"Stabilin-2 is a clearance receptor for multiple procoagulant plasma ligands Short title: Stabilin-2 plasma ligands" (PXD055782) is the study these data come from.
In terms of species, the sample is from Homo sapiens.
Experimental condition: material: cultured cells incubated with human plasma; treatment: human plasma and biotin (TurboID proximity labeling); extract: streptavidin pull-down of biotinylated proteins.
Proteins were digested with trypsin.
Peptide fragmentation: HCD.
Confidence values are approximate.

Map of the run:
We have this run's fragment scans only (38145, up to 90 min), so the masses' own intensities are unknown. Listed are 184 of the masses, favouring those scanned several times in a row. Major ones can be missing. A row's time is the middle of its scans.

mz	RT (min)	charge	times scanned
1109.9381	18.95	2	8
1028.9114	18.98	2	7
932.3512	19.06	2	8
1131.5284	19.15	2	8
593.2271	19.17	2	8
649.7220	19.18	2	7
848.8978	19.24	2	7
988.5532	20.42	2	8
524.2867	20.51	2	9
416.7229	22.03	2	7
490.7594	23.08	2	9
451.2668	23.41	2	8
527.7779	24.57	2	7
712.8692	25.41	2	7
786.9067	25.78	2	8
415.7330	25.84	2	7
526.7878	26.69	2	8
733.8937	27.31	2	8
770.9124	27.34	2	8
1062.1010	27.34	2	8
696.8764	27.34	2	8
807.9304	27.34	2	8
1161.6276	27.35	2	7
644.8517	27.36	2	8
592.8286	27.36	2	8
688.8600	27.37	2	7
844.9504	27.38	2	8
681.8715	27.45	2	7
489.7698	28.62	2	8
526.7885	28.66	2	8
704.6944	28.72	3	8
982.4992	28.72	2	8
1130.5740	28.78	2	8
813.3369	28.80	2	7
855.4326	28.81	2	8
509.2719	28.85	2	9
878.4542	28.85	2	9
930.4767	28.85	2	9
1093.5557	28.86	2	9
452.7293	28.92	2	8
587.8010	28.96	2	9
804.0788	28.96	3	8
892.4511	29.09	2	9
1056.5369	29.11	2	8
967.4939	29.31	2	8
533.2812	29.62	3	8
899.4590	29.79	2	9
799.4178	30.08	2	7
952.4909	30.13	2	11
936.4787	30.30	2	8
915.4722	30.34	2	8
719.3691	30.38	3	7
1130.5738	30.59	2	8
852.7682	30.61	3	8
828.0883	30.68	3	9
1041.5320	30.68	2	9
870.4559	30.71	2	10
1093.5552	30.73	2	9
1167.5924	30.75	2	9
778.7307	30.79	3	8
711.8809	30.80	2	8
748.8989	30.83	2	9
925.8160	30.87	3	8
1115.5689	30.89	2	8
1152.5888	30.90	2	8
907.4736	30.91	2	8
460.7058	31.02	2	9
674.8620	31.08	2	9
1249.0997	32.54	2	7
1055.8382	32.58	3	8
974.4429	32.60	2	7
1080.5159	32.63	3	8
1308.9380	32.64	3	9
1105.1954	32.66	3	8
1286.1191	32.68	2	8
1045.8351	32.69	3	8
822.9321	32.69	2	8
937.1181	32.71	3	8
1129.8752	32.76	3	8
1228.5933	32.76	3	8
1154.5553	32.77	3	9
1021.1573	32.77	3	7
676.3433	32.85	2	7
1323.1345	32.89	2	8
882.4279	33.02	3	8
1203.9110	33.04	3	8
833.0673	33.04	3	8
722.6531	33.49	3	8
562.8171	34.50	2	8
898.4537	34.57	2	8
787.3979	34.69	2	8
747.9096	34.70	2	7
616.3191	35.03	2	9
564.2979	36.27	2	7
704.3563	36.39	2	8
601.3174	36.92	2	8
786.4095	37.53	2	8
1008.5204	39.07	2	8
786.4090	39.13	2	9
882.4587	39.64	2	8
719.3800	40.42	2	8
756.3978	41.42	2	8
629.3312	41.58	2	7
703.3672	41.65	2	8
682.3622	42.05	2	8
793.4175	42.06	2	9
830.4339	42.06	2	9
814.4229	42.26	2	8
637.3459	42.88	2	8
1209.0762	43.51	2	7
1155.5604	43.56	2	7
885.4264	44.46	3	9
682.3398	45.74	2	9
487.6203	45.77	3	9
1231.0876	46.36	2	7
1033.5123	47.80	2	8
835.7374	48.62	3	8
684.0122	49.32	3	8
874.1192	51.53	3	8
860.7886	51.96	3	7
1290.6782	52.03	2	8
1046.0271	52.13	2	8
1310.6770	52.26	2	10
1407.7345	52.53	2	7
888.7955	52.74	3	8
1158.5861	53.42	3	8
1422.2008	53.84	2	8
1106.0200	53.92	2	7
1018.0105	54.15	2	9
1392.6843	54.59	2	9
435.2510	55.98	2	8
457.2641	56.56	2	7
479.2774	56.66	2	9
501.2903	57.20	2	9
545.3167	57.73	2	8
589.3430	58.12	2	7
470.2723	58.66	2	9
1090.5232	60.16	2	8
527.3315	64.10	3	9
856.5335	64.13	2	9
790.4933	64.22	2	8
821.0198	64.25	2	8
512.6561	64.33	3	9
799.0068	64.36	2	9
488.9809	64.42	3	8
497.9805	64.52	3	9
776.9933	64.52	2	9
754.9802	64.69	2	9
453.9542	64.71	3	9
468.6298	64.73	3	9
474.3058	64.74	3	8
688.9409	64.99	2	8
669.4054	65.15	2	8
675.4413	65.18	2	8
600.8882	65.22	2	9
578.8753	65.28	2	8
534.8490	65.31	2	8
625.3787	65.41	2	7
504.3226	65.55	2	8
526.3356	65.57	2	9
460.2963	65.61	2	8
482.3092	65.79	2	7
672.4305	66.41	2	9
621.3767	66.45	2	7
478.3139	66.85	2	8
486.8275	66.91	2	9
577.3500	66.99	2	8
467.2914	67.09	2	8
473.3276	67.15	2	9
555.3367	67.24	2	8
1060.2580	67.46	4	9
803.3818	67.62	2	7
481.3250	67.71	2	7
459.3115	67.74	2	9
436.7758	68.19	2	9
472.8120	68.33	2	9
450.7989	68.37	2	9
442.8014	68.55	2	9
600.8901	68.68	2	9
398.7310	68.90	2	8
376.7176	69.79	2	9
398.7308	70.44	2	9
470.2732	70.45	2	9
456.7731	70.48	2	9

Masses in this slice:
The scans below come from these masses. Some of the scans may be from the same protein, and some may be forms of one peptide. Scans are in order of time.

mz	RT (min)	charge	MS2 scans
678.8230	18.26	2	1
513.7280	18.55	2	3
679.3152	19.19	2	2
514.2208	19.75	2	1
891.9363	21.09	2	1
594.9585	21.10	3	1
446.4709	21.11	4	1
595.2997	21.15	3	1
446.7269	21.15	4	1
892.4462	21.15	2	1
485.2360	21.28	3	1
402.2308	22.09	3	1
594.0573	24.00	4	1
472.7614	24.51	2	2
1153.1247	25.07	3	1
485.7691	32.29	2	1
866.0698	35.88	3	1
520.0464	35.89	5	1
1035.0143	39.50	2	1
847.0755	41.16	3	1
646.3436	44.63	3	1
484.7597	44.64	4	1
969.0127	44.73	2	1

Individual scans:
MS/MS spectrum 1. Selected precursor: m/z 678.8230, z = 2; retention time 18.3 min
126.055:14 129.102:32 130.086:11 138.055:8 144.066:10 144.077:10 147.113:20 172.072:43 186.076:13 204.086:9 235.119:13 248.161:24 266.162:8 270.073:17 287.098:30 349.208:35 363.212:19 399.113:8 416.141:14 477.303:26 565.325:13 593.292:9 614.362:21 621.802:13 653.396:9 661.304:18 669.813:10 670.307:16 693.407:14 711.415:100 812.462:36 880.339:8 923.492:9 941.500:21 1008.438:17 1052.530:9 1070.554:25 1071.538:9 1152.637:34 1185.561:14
What each peak is:
ion	m/z
y1	147.113
y2	248.161
y3	349.208
y4	477.303
y5	614.362
y6	711.415
y7	812.462
y8	941.500
y9	1070.554
y10 2+	593.292
y11 2+	621.802
b2	172.072
b3	287.098
b4	416.141
b8	880.339
b9	1008.438
y1-H2O	129.102
y1-NH3	130.086
y6-H2O	693.407
y8-H2O	923.492
y9-H2O	1052.530
b3-NH3	270.073
b4-NH3	399.113
a2	144.077
precursor-H2O 2+	669.813
precursor-NH3 2+	670.307
PH internal	235.119
HK internal	266.162
PHK internal	363.212
Sequence: NGDEETPHKTTK 0.99

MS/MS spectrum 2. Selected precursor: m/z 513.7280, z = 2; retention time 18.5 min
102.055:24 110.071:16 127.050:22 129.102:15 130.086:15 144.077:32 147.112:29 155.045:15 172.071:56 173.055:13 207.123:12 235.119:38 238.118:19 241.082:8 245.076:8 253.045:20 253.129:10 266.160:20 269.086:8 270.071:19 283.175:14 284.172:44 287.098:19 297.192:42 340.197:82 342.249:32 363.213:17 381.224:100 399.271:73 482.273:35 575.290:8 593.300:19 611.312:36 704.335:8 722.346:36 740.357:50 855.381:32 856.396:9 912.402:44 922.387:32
Against scan 1, the neutral mass is about 330.19 Da lighter. Shared peaks include scan 1's b2, b3 and y1. Moved by the same mass: that scan's y5 to 284.172 (y2 here), y6 to 381.224 (y3 here), y7 to 482.273 (y4 here), y8 to 611.312 (y5 here), y9 to 740.357 (y6 here).
What each peak is:
ion	m/z
y1	147.112
y2	284.172
y3	381.224
y4	482.273
y5	611.312
y6	740.357
y7	855.381
y8	912.402
b2	172.071
b3	287.098
y1-H2O	129.102
y1-NH3	130.086
y2-H2O	266.160
y3-H2O	363.213
y5-H2O	593.300
y6-H2O	722.346
b2-NH3	155.045
b3-H2O	269.086
b3-NH3	270.071
a2	144.077
GD internal	173.055
PH-CO internal	207.123
PH internal	235.119
DE internal	245.076
E immonium	102.055
H immonium	110.071
Sequence: NGDEETPHK 0.99

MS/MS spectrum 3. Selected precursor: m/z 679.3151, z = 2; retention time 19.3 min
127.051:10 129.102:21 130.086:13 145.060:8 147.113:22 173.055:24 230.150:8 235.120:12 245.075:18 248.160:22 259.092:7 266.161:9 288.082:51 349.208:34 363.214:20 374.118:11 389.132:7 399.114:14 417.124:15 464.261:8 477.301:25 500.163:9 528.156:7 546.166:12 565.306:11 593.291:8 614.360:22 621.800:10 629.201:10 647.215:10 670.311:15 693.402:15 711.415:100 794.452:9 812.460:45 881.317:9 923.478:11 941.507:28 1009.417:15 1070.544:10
Relative to scan 1, this peptide measures about 0.98 Da heavier. Recurring here: scan 1's y4, y5, y6, y7, y8, y9, y10 2+ and y11 2+. Shifted by that mass: that scan's b2 to 173.055, b3 to 288.082, b4 to 417.124, b8 to 881.317, b9 to 1009.417.
What each peak is:
ion	m/z
y1	147.113
y2	248.160
y3	349.208
y4	477.301
y5	614.360
y6	711.415
y7	812.460
y8	941.507
y9	1070.544
y10 2+	593.291
y11 2+	621.800
b2	173.055
b3	288.082
b4	417.124
b5	546.166
b6	647.215
b8	881.317
b9	1009.417
y1-H2O	129.102
y1-NH3	130.086
y2-H2O	230.150
y6-H2O	693.402
y7-H2O	794.452
b4-H2O	399.114
b5-H2O	528.156
b6-H2O	629.201
a2	145.060
a4	389.132
precursor-H2O 2+	670.311
PH internal	235.120
DE internal	245.075
EE internal	259.092
HK internal	266.161
PHK internal	363.214
DEE internal	374.118
TPHK internal	464.261
PHKTT internal	565.306
Sequence: N(deam)GDEETPHKTTK 0.99

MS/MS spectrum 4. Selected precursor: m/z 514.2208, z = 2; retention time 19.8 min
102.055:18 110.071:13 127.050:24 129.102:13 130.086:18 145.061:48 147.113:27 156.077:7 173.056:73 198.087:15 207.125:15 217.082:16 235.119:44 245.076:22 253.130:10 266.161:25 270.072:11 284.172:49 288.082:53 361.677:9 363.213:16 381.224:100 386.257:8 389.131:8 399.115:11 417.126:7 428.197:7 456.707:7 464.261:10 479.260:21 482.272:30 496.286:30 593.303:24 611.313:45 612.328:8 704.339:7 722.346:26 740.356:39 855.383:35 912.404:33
Against scan 2, the neutral mass is about 0.99 Da heavier. The peaks in common include scan 2's y1, y2, y3, y4, y5, y6, y7 and y8. Shifted by that mass: scan 2's b2 to 173.056, b3 to 288.082.
What each peak is:
ion	m/z
y1	147.113
y2	284.172
y3	381.224
y4	482.272
y5	611.313
y6	740.356
y7	855.383
y7 2+	428.197
y8	912.404
y8 2+	456.707
b2	173.056
b3	288.082
b4	417.126
y1-H2O	129.102
y1-NH3	130.086
y2-H2O	266.161
y3-H2O	363.213
y4-H2O	464.261
y5-H2O	593.303
y6-H2O	722.346
y6-H2O 2+	361.677
b3-H2O	270.072
b4-H2O	399.115
a2	145.061
a4	389.131
PH-CO internal	207.125
DE-CO internal	217.082
PH internal	235.119
DE internal	245.076
E immonium	102.055
H immonium	110.071
Sequence: N(deam)GDEETPHK 0.99

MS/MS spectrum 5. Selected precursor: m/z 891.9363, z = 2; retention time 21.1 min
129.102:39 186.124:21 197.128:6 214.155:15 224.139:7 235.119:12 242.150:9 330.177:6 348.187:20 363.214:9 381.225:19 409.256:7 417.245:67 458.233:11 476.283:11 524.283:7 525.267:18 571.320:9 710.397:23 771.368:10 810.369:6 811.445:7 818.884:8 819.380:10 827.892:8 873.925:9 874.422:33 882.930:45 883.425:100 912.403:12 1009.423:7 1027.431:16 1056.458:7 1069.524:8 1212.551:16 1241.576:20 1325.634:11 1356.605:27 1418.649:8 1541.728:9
What each peak is:
ion	m/z
y3	381.225
y8	912.403
y9	1027.431
y11	1212.551
y12	1325.634
b3	330.177
b4	458.233
b5	571.320
b15 2+	818.884
y1-H2O	129.102
y3-H2O	363.214
y9-H2O	1009.423
b15-NH3 2+	810.369
precursor-H2O 2+	882.930
precursor-NH3 2+	883.425
b15 2+ 13C	819.380
Sequence: SNKQLGKN(deam)GDEETPHK 0.90

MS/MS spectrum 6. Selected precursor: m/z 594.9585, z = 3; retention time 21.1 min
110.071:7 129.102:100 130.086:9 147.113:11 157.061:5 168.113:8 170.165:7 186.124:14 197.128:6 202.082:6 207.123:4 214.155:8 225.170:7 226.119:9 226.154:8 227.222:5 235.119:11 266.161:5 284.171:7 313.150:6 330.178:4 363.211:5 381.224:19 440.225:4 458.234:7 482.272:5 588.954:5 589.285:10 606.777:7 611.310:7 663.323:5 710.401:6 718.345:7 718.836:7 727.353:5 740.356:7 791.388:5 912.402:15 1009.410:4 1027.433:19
The same neutral mass as scan 5, at another charge and at about the same time. The peaks in common include that scan's b3, b4, y3, y8 and y9.
What each peak is:
ion	m/z
y1	147.113
y2	284.171
y3	381.224
y4	482.272
y5	611.310
y6	740.356
y8	912.402
y9	1027.433
y11 2+	606.777
y12 2+	663.323
y13 2+	727.353
y14 2+	791.388
b2	202.082
b3	330.178
b4	458.234
y1-H2O	129.102
y1-NH3	130.086
y2-H2O	266.161
y3-H2O	363.211
y9-H2O	1009.410
y13-H2O 2+	718.345
y13-NH3 2+	718.836
b3-NH3	313.150
b4-H2O	440.225
precursor-H2O 3+	588.954
precursor-NH3 3+	589.285
GK internal	186.124
PH-CO internal	207.123
PH internal	235.119
H immonium	110.071
Sequence: SNKQLGKN(deam)GDEETPHK 0.99

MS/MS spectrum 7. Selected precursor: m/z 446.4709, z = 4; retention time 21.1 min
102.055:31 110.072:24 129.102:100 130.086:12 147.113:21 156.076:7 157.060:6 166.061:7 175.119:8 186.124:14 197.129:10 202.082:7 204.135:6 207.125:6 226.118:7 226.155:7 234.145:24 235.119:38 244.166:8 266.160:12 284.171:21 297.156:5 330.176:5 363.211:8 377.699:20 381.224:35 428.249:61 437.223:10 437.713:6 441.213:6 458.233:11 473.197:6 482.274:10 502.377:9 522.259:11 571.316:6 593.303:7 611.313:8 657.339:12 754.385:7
Same neutral mass as scan 6, in a different charge state and at about the same time. Shared peaks include scan 6's b2, b3, b4, y1, y2, y3, y4 and y5.
What each peak is:
ion	m/z
y1	147.113
y2	284.171
y3	381.224
y4	482.274
y5	611.313
b2	202.082
b3	330.176
b4	458.233
b5	571.316
b10 2+	522.259
y1-H2O	129.102
y1-NH3	130.086
y2-H2O	266.160
y3-H2O	363.211
y5-H2O	593.303
y5-H2O 2+	297.156
b4-NH3	441.213
E immonium	102.055
H immonium	110.072
Sequence: SNKQLGKN(deam)GDEETPHK 0.90

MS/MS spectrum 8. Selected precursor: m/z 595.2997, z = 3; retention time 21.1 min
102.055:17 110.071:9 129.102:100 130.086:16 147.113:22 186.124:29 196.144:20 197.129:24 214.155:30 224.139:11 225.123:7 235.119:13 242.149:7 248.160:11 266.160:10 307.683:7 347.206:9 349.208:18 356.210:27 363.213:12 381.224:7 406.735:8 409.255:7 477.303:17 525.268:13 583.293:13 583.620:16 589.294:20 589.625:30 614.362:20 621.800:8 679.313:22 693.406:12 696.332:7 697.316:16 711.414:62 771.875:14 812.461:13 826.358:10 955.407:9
Compared with scan 3, the neutral mass is about 426.26 Da heavier. Shared peaks include scan 3's y1, y2, y3, y4, y5, y6, y7 and y11 2+.
What each peak is:
ion	m/z
y1	147.113
y2	248.160
y3	349.208
y4	477.303
y5	614.362
y5 2+	307.683
y6	711.414
y6 2+	356.210
y7	812.461
y7 2+	406.735
y11 2+	621.800
y12 2+	679.313
y14 2+	771.875
b2	242.149
y1-H2O	129.102
y1-NH3	130.086
y6-H2O	693.406
y6-H2O 2+	347.206
b2-H2O	224.139
b2-NH3	225.123
b4-H2O	409.255
b5-NH3	525.268
b7-H2O	696.332
b7-NH3	697.316
b8-NH3	826.358
b9-NH3	955.407
a2	214.155
precursor-H2O 3+	589.294
precursor-NH3 3+	589.625
GK internal	186.124
PH internal	235.119
HK internal	266.160
PHK internal	363.213
E immonium	102.055
H immonium	110.071
Sequence: QLGKN(deam)GDEETPHKTTK 0.99

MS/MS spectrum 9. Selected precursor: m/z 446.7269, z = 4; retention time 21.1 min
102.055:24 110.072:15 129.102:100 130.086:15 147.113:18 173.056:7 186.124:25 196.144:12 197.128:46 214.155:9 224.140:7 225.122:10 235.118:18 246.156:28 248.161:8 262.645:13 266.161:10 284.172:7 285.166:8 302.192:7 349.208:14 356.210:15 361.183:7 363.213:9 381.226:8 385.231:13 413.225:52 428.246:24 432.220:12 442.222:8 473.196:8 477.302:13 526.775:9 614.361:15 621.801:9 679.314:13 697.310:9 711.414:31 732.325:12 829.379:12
The same neutral mass as scan 8, in a different charge state and at about the same time. Recurring here: scan 8's y2, y3, y4, y5, y6, y6 2+, y11 2+ and y12 2+.
What each peak is:
ion	m/z
y1	147.113
y2	248.161
y3	349.208
y4	477.302
y5	614.361
y6	711.414
y6 2+	356.210
y11 2+	621.801
y12 2+	679.314
y1-H2O	129.102
y1-NH3	130.086
y9-H2O 2+	526.775
b2-H2O	224.140
b2-NH3	225.122
b5-H2O 2+	262.645
b7-NH3	697.310
a2	214.155
precursor-H2O 4+	442.222
PHK internal	363.213
E immonium	102.055
H immonium	110.072
Sequence: QLGKN(deam)GDEETPHKTTK 0.90

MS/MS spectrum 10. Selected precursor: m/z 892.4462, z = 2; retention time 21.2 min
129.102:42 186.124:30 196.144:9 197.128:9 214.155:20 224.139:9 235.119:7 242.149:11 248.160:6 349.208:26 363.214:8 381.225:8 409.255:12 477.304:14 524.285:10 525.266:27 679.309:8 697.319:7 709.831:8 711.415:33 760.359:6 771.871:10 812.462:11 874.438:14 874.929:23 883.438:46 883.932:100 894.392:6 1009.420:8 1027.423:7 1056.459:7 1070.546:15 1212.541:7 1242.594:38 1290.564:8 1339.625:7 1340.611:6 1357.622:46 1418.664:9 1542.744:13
Same neutral mass as scan 8, at another charge and at about the same time. The peaks in common include that scan's b2, y2, y3, y4, y6, y7, y12 2+ and y14 2+.
What each peak is:
ion	m/z
y2	248.160
y3	349.208
y4	477.304
y6	711.415
y7	812.462
y9	1070.546
y11	1242.594
y12	1357.622
y12 2+	679.309
y14	1542.744
y14 2+	771.871
b2	242.149
y1-H2O	129.102
b2-H2O	224.139
b4-H2O	409.255
b5-H2O	524.285
b5-NH3	525.266
b7-NH3	697.319
b12-NH3	1290.564
b13-NH3	1418.664
b13-NH3 2+	709.831
b14-NH3 2+	760.359
a2	214.155
precursor-H2O 2+	883.438
precursor-NH3 2+	883.932
GK internal	186.124
PH internal	235.119
PHK internal	363.214
Sequence: QLGKN(deam)GDEETPHKTTK 0.99

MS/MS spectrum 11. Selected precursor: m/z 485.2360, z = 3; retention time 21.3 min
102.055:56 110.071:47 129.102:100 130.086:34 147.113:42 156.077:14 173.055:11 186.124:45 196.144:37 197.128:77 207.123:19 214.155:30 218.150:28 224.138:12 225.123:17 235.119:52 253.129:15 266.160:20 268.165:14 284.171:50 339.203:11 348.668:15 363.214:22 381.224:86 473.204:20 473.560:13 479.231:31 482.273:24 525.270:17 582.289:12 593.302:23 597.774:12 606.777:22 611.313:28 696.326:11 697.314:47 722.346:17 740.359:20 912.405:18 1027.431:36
Relative to scan 6, the neutral mass is about 329.17 Da lighter. The peaks in common include scan 6's y2, y3, y4, y5, y6, y8, y9 and y11 2+.
What each peak is:
ion	m/z
y1	147.113
y2	284.171
y3	381.224
y4	482.273
y5	611.313
y6	740.359
y8	912.405
y9	1027.431
y11 2+	606.777
y1-H2O	129.102
y1-NH3	130.086
y2-H2O	266.160
y3-H2O	363.214
y5-H2O	593.302
y6-H2O	722.346
y11-H2O 2+	597.774
b2-H2O	224.138
b2-NH3	225.123
b5-NH3	525.270
b6-NH3	582.289
b7-H2O	696.326
b7-NH3	697.314
b7-H2O 2+	348.668
a2	214.155
precursor-H2O 3+	479.231
N(deam)G internal	173.055
GK internal	186.124
PH-CO internal	207.123
PH internal	235.119
E immonium	102.055
H immonium	110.071
Sequence: QLGKN(deam)GDEETPHK 0.99

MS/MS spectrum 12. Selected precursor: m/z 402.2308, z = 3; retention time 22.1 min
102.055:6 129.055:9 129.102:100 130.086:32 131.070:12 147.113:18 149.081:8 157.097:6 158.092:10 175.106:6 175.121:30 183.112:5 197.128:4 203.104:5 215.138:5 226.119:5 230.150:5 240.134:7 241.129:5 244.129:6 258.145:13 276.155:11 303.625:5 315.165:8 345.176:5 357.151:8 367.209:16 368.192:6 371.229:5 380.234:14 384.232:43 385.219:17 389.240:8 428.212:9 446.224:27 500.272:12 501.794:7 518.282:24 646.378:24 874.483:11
What each peak is:
ion	m/z
y1	147.113
y2	276.155
y3	389.240
y4	518.282
y5	646.378
y6 2+	380.234
y7	874.483
y8 2+	501.794
b2	203.104
b4	446.224
y1-H2O	129.102
y1-NH3	130.086
y2-H2O	258.145
y3-H2O	371.229
y4-H2O	500.272
b3-H2O 2+	157.097
b4-H2O	428.212
a2	175.106
TK internal	230.150
KD internal	244.129
TKD internal	345.176
E immonium	102.055
Sequence: TTKDIKEIEK 0.99

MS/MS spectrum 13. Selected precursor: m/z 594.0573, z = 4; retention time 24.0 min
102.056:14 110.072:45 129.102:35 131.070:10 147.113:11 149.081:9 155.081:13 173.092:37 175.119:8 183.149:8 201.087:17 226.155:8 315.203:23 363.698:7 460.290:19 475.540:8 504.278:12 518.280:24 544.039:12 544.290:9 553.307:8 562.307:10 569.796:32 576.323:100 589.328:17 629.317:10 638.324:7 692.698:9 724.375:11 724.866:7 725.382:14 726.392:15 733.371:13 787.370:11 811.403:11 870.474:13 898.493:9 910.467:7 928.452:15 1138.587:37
What each peak is:
ion	m/z
y1	175.119
y4	460.290
y5	589.328
y6	726.392
y6 2+	363.698
y8	928.452
y10	1138.587
y10 2+	569.796
y11 2+	638.324
y18 3+	692.698
y19 4+	544.039
b2	201.087
y11-H2O 2+	629.317
a2	173.092
PK internal	226.155
E immonium	102.056
H immonium	110.072
y19 4+ 13C	544.290
Sequence: AEPPKTHVTHHPLSDHEATLR 0.90

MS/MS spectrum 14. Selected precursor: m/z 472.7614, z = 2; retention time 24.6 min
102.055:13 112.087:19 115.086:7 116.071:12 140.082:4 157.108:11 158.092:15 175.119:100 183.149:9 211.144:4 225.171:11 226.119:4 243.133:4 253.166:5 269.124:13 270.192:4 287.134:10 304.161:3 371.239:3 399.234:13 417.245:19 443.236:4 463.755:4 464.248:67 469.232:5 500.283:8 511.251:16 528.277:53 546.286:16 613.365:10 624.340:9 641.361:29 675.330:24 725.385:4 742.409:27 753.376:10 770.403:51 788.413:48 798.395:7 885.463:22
What each peak is:
ion	m/z
y1	175.119
y2	304.161
y3	417.245
y4	546.286
y5	675.330
y6	788.413
b2	270.192
b3	399.234
b4	528.277
b5	641.361
b6	770.403
y1-H2O	157.108
y1-NH3	158.092
y2-NH3	287.134
b2-NH3	253.166
b4-NH3	511.251
b5-NH3	624.340
b6-NH3	753.376
a3	371.239
a4	500.283
a5	613.365
a6	742.409
precursor-H2O 2+	463.755
precursor-NH3 2+	464.248
LE internal	243.133
E immonium	102.055
R-NH3 immonium	112.087
Sequence: RLEEIER 0.99

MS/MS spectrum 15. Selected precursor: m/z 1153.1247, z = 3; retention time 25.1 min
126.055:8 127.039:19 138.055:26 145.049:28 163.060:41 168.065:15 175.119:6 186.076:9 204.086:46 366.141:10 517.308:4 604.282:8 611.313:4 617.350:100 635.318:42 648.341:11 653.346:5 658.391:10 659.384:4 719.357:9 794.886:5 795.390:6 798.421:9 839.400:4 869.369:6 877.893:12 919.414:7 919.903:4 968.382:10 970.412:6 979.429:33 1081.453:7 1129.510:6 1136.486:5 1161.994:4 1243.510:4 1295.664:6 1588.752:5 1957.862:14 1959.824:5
What each peak is:
ion	m/z
y1	175.119
y4	517.308
y7	798.421
y10	1129.510
oxonium HexNAc fragment	138.055
oxonium HexNAc-2H2O	168.065
oxonium HexNAc-H2O	186.076
oxonium HexNAc	204.086
oxonium HexHexNAc	366.141
Y0 2+	877.893
Y1 2+	979.429
Y3 2+	1161.994
Y1	1957.862
Sequence: GYYN(HexNAc2Hex8)QSEDGSHTLQR 0.90

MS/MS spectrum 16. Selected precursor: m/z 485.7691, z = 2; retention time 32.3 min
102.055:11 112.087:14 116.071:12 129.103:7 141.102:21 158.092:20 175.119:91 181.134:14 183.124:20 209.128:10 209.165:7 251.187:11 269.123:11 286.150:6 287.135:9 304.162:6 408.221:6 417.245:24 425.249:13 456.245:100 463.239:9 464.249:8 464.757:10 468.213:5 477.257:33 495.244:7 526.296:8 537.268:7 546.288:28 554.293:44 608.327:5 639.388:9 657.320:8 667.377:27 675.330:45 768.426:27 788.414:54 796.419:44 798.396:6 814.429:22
Against scan 14, the neutral mass is about 26.02 Da heavier. Shared peaks include that scan's y1, y2, y3, y4, y5 and y6. Shifted by that mass: scan 14's b3 to 425.249, b4 to 554.293, b5 to 667.377, b6 to 796.419.
What each peak is:
ion	m/z
y1	175.119
y2	304.162
y3	417.245
y4	546.288
y5	675.330
y6	788.414
b1	183.124
b3	425.249
b4	554.293
b5	667.377
b6	796.419
y1-NH3	158.092
y2-H2O	286.150
y2-NH3	287.135
y5-H2O	657.320
b3-NH3	408.221
b4-NH3	537.268
a4	526.296
a6	768.426
precursor-NH3 2+	477.257
E immonium	102.055
R-NH3 immonium	112.087
Sequence: (+26)-RLEEIER 0.80; or (+26)-RIEELER 0.10
These differ only by I and L, which have the same mass.

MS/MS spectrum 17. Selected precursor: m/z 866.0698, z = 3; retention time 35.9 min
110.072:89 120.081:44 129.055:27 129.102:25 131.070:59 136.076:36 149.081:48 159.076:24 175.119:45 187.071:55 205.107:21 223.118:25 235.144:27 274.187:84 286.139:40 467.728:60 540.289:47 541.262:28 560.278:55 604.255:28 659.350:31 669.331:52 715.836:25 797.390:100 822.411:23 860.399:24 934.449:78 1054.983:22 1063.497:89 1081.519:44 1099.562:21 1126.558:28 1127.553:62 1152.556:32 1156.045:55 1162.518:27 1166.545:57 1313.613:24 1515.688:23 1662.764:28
What each peak is:
ion	m/z
y1	175.119
y2	274.187
y4	540.289
y5	669.331
y6	797.390
y7	934.449
y7 2+	467.728
y8	1081.519
y8 2+	541.262
y9	1152.556
y11 2+	715.836
y17 2+	1063.497
y19 2+	1156.045
b2	187.071
b3	286.139
b11	1166.545
b12	1313.613
b14	1515.688
b15	1662.764
y17-NH3 2+	1054.983
a2	159.076
precursor-NH3 3+	860.399
H immonium	110.072
F immonium	120.081
Sequence: DAVGQPPRETDFMAFHQEHEVR 0.99

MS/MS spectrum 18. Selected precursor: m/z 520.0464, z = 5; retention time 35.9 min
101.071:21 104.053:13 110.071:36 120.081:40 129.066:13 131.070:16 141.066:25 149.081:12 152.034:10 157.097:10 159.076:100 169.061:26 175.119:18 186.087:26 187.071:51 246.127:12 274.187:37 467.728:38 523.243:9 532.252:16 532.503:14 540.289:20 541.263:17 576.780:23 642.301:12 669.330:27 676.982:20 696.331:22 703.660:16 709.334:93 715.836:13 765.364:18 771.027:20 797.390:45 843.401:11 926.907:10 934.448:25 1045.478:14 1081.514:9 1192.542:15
The same neutral mass as scan 17, in a different charge state and at about the same time. Shared peaks include scan 17's y4, y5, y6, y7, y7 2+, y8, y8 2+ and y11 2+.
What each peak is:
ion	m/z
y1	175.119
y2	274.187
y4	540.289
y5	669.330
y6	797.390
y7	934.448
y7 2+	467.728
y8	1081.514
y8 2+	541.263
y9 2+	576.780
y10 2+	642.301
y11 2+	715.836
y16 3+	676.982
y17 3+	709.334
y19 3+	771.027
b2	187.071
y8-H2O 2+	532.252
b2-H2O	169.061
a2	159.076
VG internal	157.097
GQ internal	186.087
PPRETD internal	696.331
Q immonium	101.071
M immonium	104.053
H immonium	110.071
F immonium	120.081
Sequence: DAVGQPPRETDFMAFHQEHEVR 0.99

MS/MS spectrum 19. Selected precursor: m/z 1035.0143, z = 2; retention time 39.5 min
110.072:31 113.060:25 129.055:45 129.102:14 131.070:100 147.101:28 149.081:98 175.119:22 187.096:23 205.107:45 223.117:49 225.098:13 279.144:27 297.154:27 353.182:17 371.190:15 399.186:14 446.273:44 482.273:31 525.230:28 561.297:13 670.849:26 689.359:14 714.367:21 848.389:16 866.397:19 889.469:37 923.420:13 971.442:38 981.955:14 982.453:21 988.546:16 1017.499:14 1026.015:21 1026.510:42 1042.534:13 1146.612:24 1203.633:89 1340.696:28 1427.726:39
What each peak is:
ion	m/z
y1	175.119
y4	446.273
y5	561.297
y6	689.359
y8	889.469
y9	988.546
y11	1146.612
y12	1203.633
y13	1340.696
y13 2+	670.849
y14	1427.726
y14 2+	714.367
b4	399.186
b9	866.397
b10	923.420
b6-H2O	525.230
b9-H2O	848.389
a4	371.190
precursor-H2O 2+	1026.015
precursor-NH3 2+	1026.510
SH internal	225.098
H immonium	110.072
Sequence: (pyro)-QVTSSGVSHGGTVSLQDAVTR 0.99

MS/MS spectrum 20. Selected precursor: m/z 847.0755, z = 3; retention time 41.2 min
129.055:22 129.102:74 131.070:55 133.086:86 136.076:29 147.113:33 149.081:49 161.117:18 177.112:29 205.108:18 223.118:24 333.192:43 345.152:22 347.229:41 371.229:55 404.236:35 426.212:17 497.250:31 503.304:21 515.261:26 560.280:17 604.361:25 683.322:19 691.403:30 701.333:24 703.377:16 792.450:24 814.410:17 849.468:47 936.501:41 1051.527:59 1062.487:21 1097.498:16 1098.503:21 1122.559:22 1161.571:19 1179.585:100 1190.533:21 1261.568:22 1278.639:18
What each peak is:
ion	m/z
y1	147.113
y3	347.229
y6	604.361
y7	691.403
y8	792.450
y9	849.468
y10	936.501
y11	1051.527
y12	1122.559
y13	1179.585
y14	1278.639
b12	1190.533
b13	1261.568
y1-H2O	129.102
y13-H2O	1161.571
b7-H2O	701.333
b8-H2O	814.410
AVSL internal	371.229
Sequence: LATTAC(cam)TLGDGEAVGADSGTSSAVSLK 0.90

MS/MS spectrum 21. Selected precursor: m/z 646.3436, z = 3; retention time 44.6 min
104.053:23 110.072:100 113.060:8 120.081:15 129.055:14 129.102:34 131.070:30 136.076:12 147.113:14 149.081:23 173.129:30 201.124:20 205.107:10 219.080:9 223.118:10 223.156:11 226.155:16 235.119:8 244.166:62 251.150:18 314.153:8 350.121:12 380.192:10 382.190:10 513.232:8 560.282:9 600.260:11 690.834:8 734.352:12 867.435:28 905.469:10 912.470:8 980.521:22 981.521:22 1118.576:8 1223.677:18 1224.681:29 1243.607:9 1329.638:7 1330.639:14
What each peak is:
ion	m/z
y1	147.113
y2	244.166
y11	1223.677
b2	201.124
y1-H2O	129.102
y2-H2O	226.155
b3-H2O	314.153
a2	173.129
SMM internal	350.121
LEH internal	380.192
MIH internal	382.190
MMIH internal	513.232
M immonium	104.053
H immonium	110.072
F immonium	120.081
y11 13C	1224.681
Sequence: LSMMIHPAAFTLEHIPK selected as M+1 0.90

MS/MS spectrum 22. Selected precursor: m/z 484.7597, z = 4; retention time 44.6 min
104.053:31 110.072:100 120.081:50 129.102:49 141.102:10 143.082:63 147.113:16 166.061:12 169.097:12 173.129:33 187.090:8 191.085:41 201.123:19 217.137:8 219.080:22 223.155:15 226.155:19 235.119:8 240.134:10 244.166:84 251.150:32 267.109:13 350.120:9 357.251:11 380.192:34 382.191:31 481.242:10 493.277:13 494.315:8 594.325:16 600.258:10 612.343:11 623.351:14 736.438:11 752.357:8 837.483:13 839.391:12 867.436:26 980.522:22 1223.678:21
What each peak is:
ion	m/z
y1	147.113
y2	244.166
y3	357.251
y5	623.351
y6	736.438
y7	837.483
y11	1223.678
y11 2+	612.343
b2	201.123
y1-H2O	129.102
y2-H2O	226.155
a2	173.129
PA-CO internal	141.102
AA internal	143.082
PA internal	169.097
SM-CO internal	191.085
SM internal	219.080
IH-CO internal	223.155
HP internal	235.119
PAA internal	240.134
IH internal	251.150
EH internal	267.109
SMM internal	350.120
LEH internal	380.192
MIH internal	382.191
TLEH internal	481.242
LEHI internal	493.277
M immonium	104.053
H immonium	110.072
F immonium	120.081
Sequence: LSMMIHPAAFTLEHIPK 0.99

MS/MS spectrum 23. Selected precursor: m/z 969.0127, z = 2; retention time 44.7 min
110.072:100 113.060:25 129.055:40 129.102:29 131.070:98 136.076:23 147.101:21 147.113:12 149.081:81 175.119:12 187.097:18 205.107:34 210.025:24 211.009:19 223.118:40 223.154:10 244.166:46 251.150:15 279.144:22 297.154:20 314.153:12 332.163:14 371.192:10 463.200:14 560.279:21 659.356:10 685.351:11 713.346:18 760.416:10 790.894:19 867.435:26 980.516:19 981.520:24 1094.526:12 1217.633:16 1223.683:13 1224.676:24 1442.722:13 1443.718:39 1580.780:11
What each peak is:
ion	m/z
y1	147.113
y2	244.166
y11	1223.683
b3	332.163
b4	463.200
b6	713.346
b13	1442.722
y1-H2O	129.102
b3-H2O	314.153
a6	685.351
H immonium	110.072
y11 13C	1224.676
b13 13C	1443.718
Sequence: LSMMIHPAAFTLEHIPK selected as M+1 0.90

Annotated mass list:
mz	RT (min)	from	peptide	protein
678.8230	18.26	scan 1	NGDEETPHKTTK	TMTC3
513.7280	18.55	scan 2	NGDEETPHK	TMTC3
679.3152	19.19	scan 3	N(deam)GDEETPHKTTK	TMTC3
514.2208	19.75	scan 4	N(deam)GDEETPHK	TMTC3
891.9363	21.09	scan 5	SNKQLGKN(deam)GDEETPHK	TMTC3
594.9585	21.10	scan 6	SNKQLGKN(deam)GDEETPHK	TMTC3
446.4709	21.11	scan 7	SNKQLGKN(deam)GDEETPHK	TMTC3
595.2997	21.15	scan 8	QLGKN(deam)GDEETPHKTTK	TMTC3
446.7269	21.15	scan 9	QLGKN(deam)GDEETPHKTTK	TMTC3
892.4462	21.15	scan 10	QLGKN(deam)GDEETPHKTTK	TMTC3
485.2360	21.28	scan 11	QLGKN(deam)GDEETPHK	TMTC3
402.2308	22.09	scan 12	TTKDIKEIEK	TMTC3
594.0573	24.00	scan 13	AEPPKTHVTHHPLSDHEATLR	HLA-C
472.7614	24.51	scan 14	RLEEIER	TMTC3 (or a close relative)
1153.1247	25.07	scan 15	GYYN(HexNAc2Hex8)QSEDGSHTLQR	HLA-C
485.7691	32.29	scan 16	(+26)-RLEEIER (I or L uncertain)	TMTC3 (or a close relative)
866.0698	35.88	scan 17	DAVGQPPRETDFMAFHQEHEVR	SUN1
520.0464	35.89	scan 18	DAVGQPPRETDFMAFHQEHEVR	SUN1
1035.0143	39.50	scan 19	(pyro)-QVTSSGVSHGGTVSLQDAVTR	SUN1
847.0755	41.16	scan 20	LATTAC(cam)TLGDGEAVGADSGTSSAVSLK	SUN1
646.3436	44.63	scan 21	LSMMIHPAAFTLEHIPK selected as M+1	SUN1
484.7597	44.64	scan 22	LSMMIHPAAFTLEHIPK	SUN1
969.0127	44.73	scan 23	LSMMIHPAAFTLEHIPK selected as M+1	SUN1

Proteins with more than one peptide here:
- Scans 1, 2, 3, 4, 5, 6, 7, 8, 9, 10, 11, 12, 14 and 16: 7 peptides of Protein O-mannosyl-transferase TMTC3 (TMTC3, Q6ZXV5). These scans cover residues 871-896 and 904-910 of its 915 residues. 1 of the peptides could also come from a close relative.
- Scans 13 and 15: 2 peptides of HLA class I histocompatibility antigen, C alpha chain (HLA-C, P10321). These scans cover residues 107-121 and 206-226 of its 366 residues.
- Scans 17, 18, 19, 20, 21, 22 and 23: 4 peptides of SUN domain-containing protein 1 (SUN1, O94901). These scans cover residues 58-84, 110-130, 413-434 and 682-698 of its 785 residues.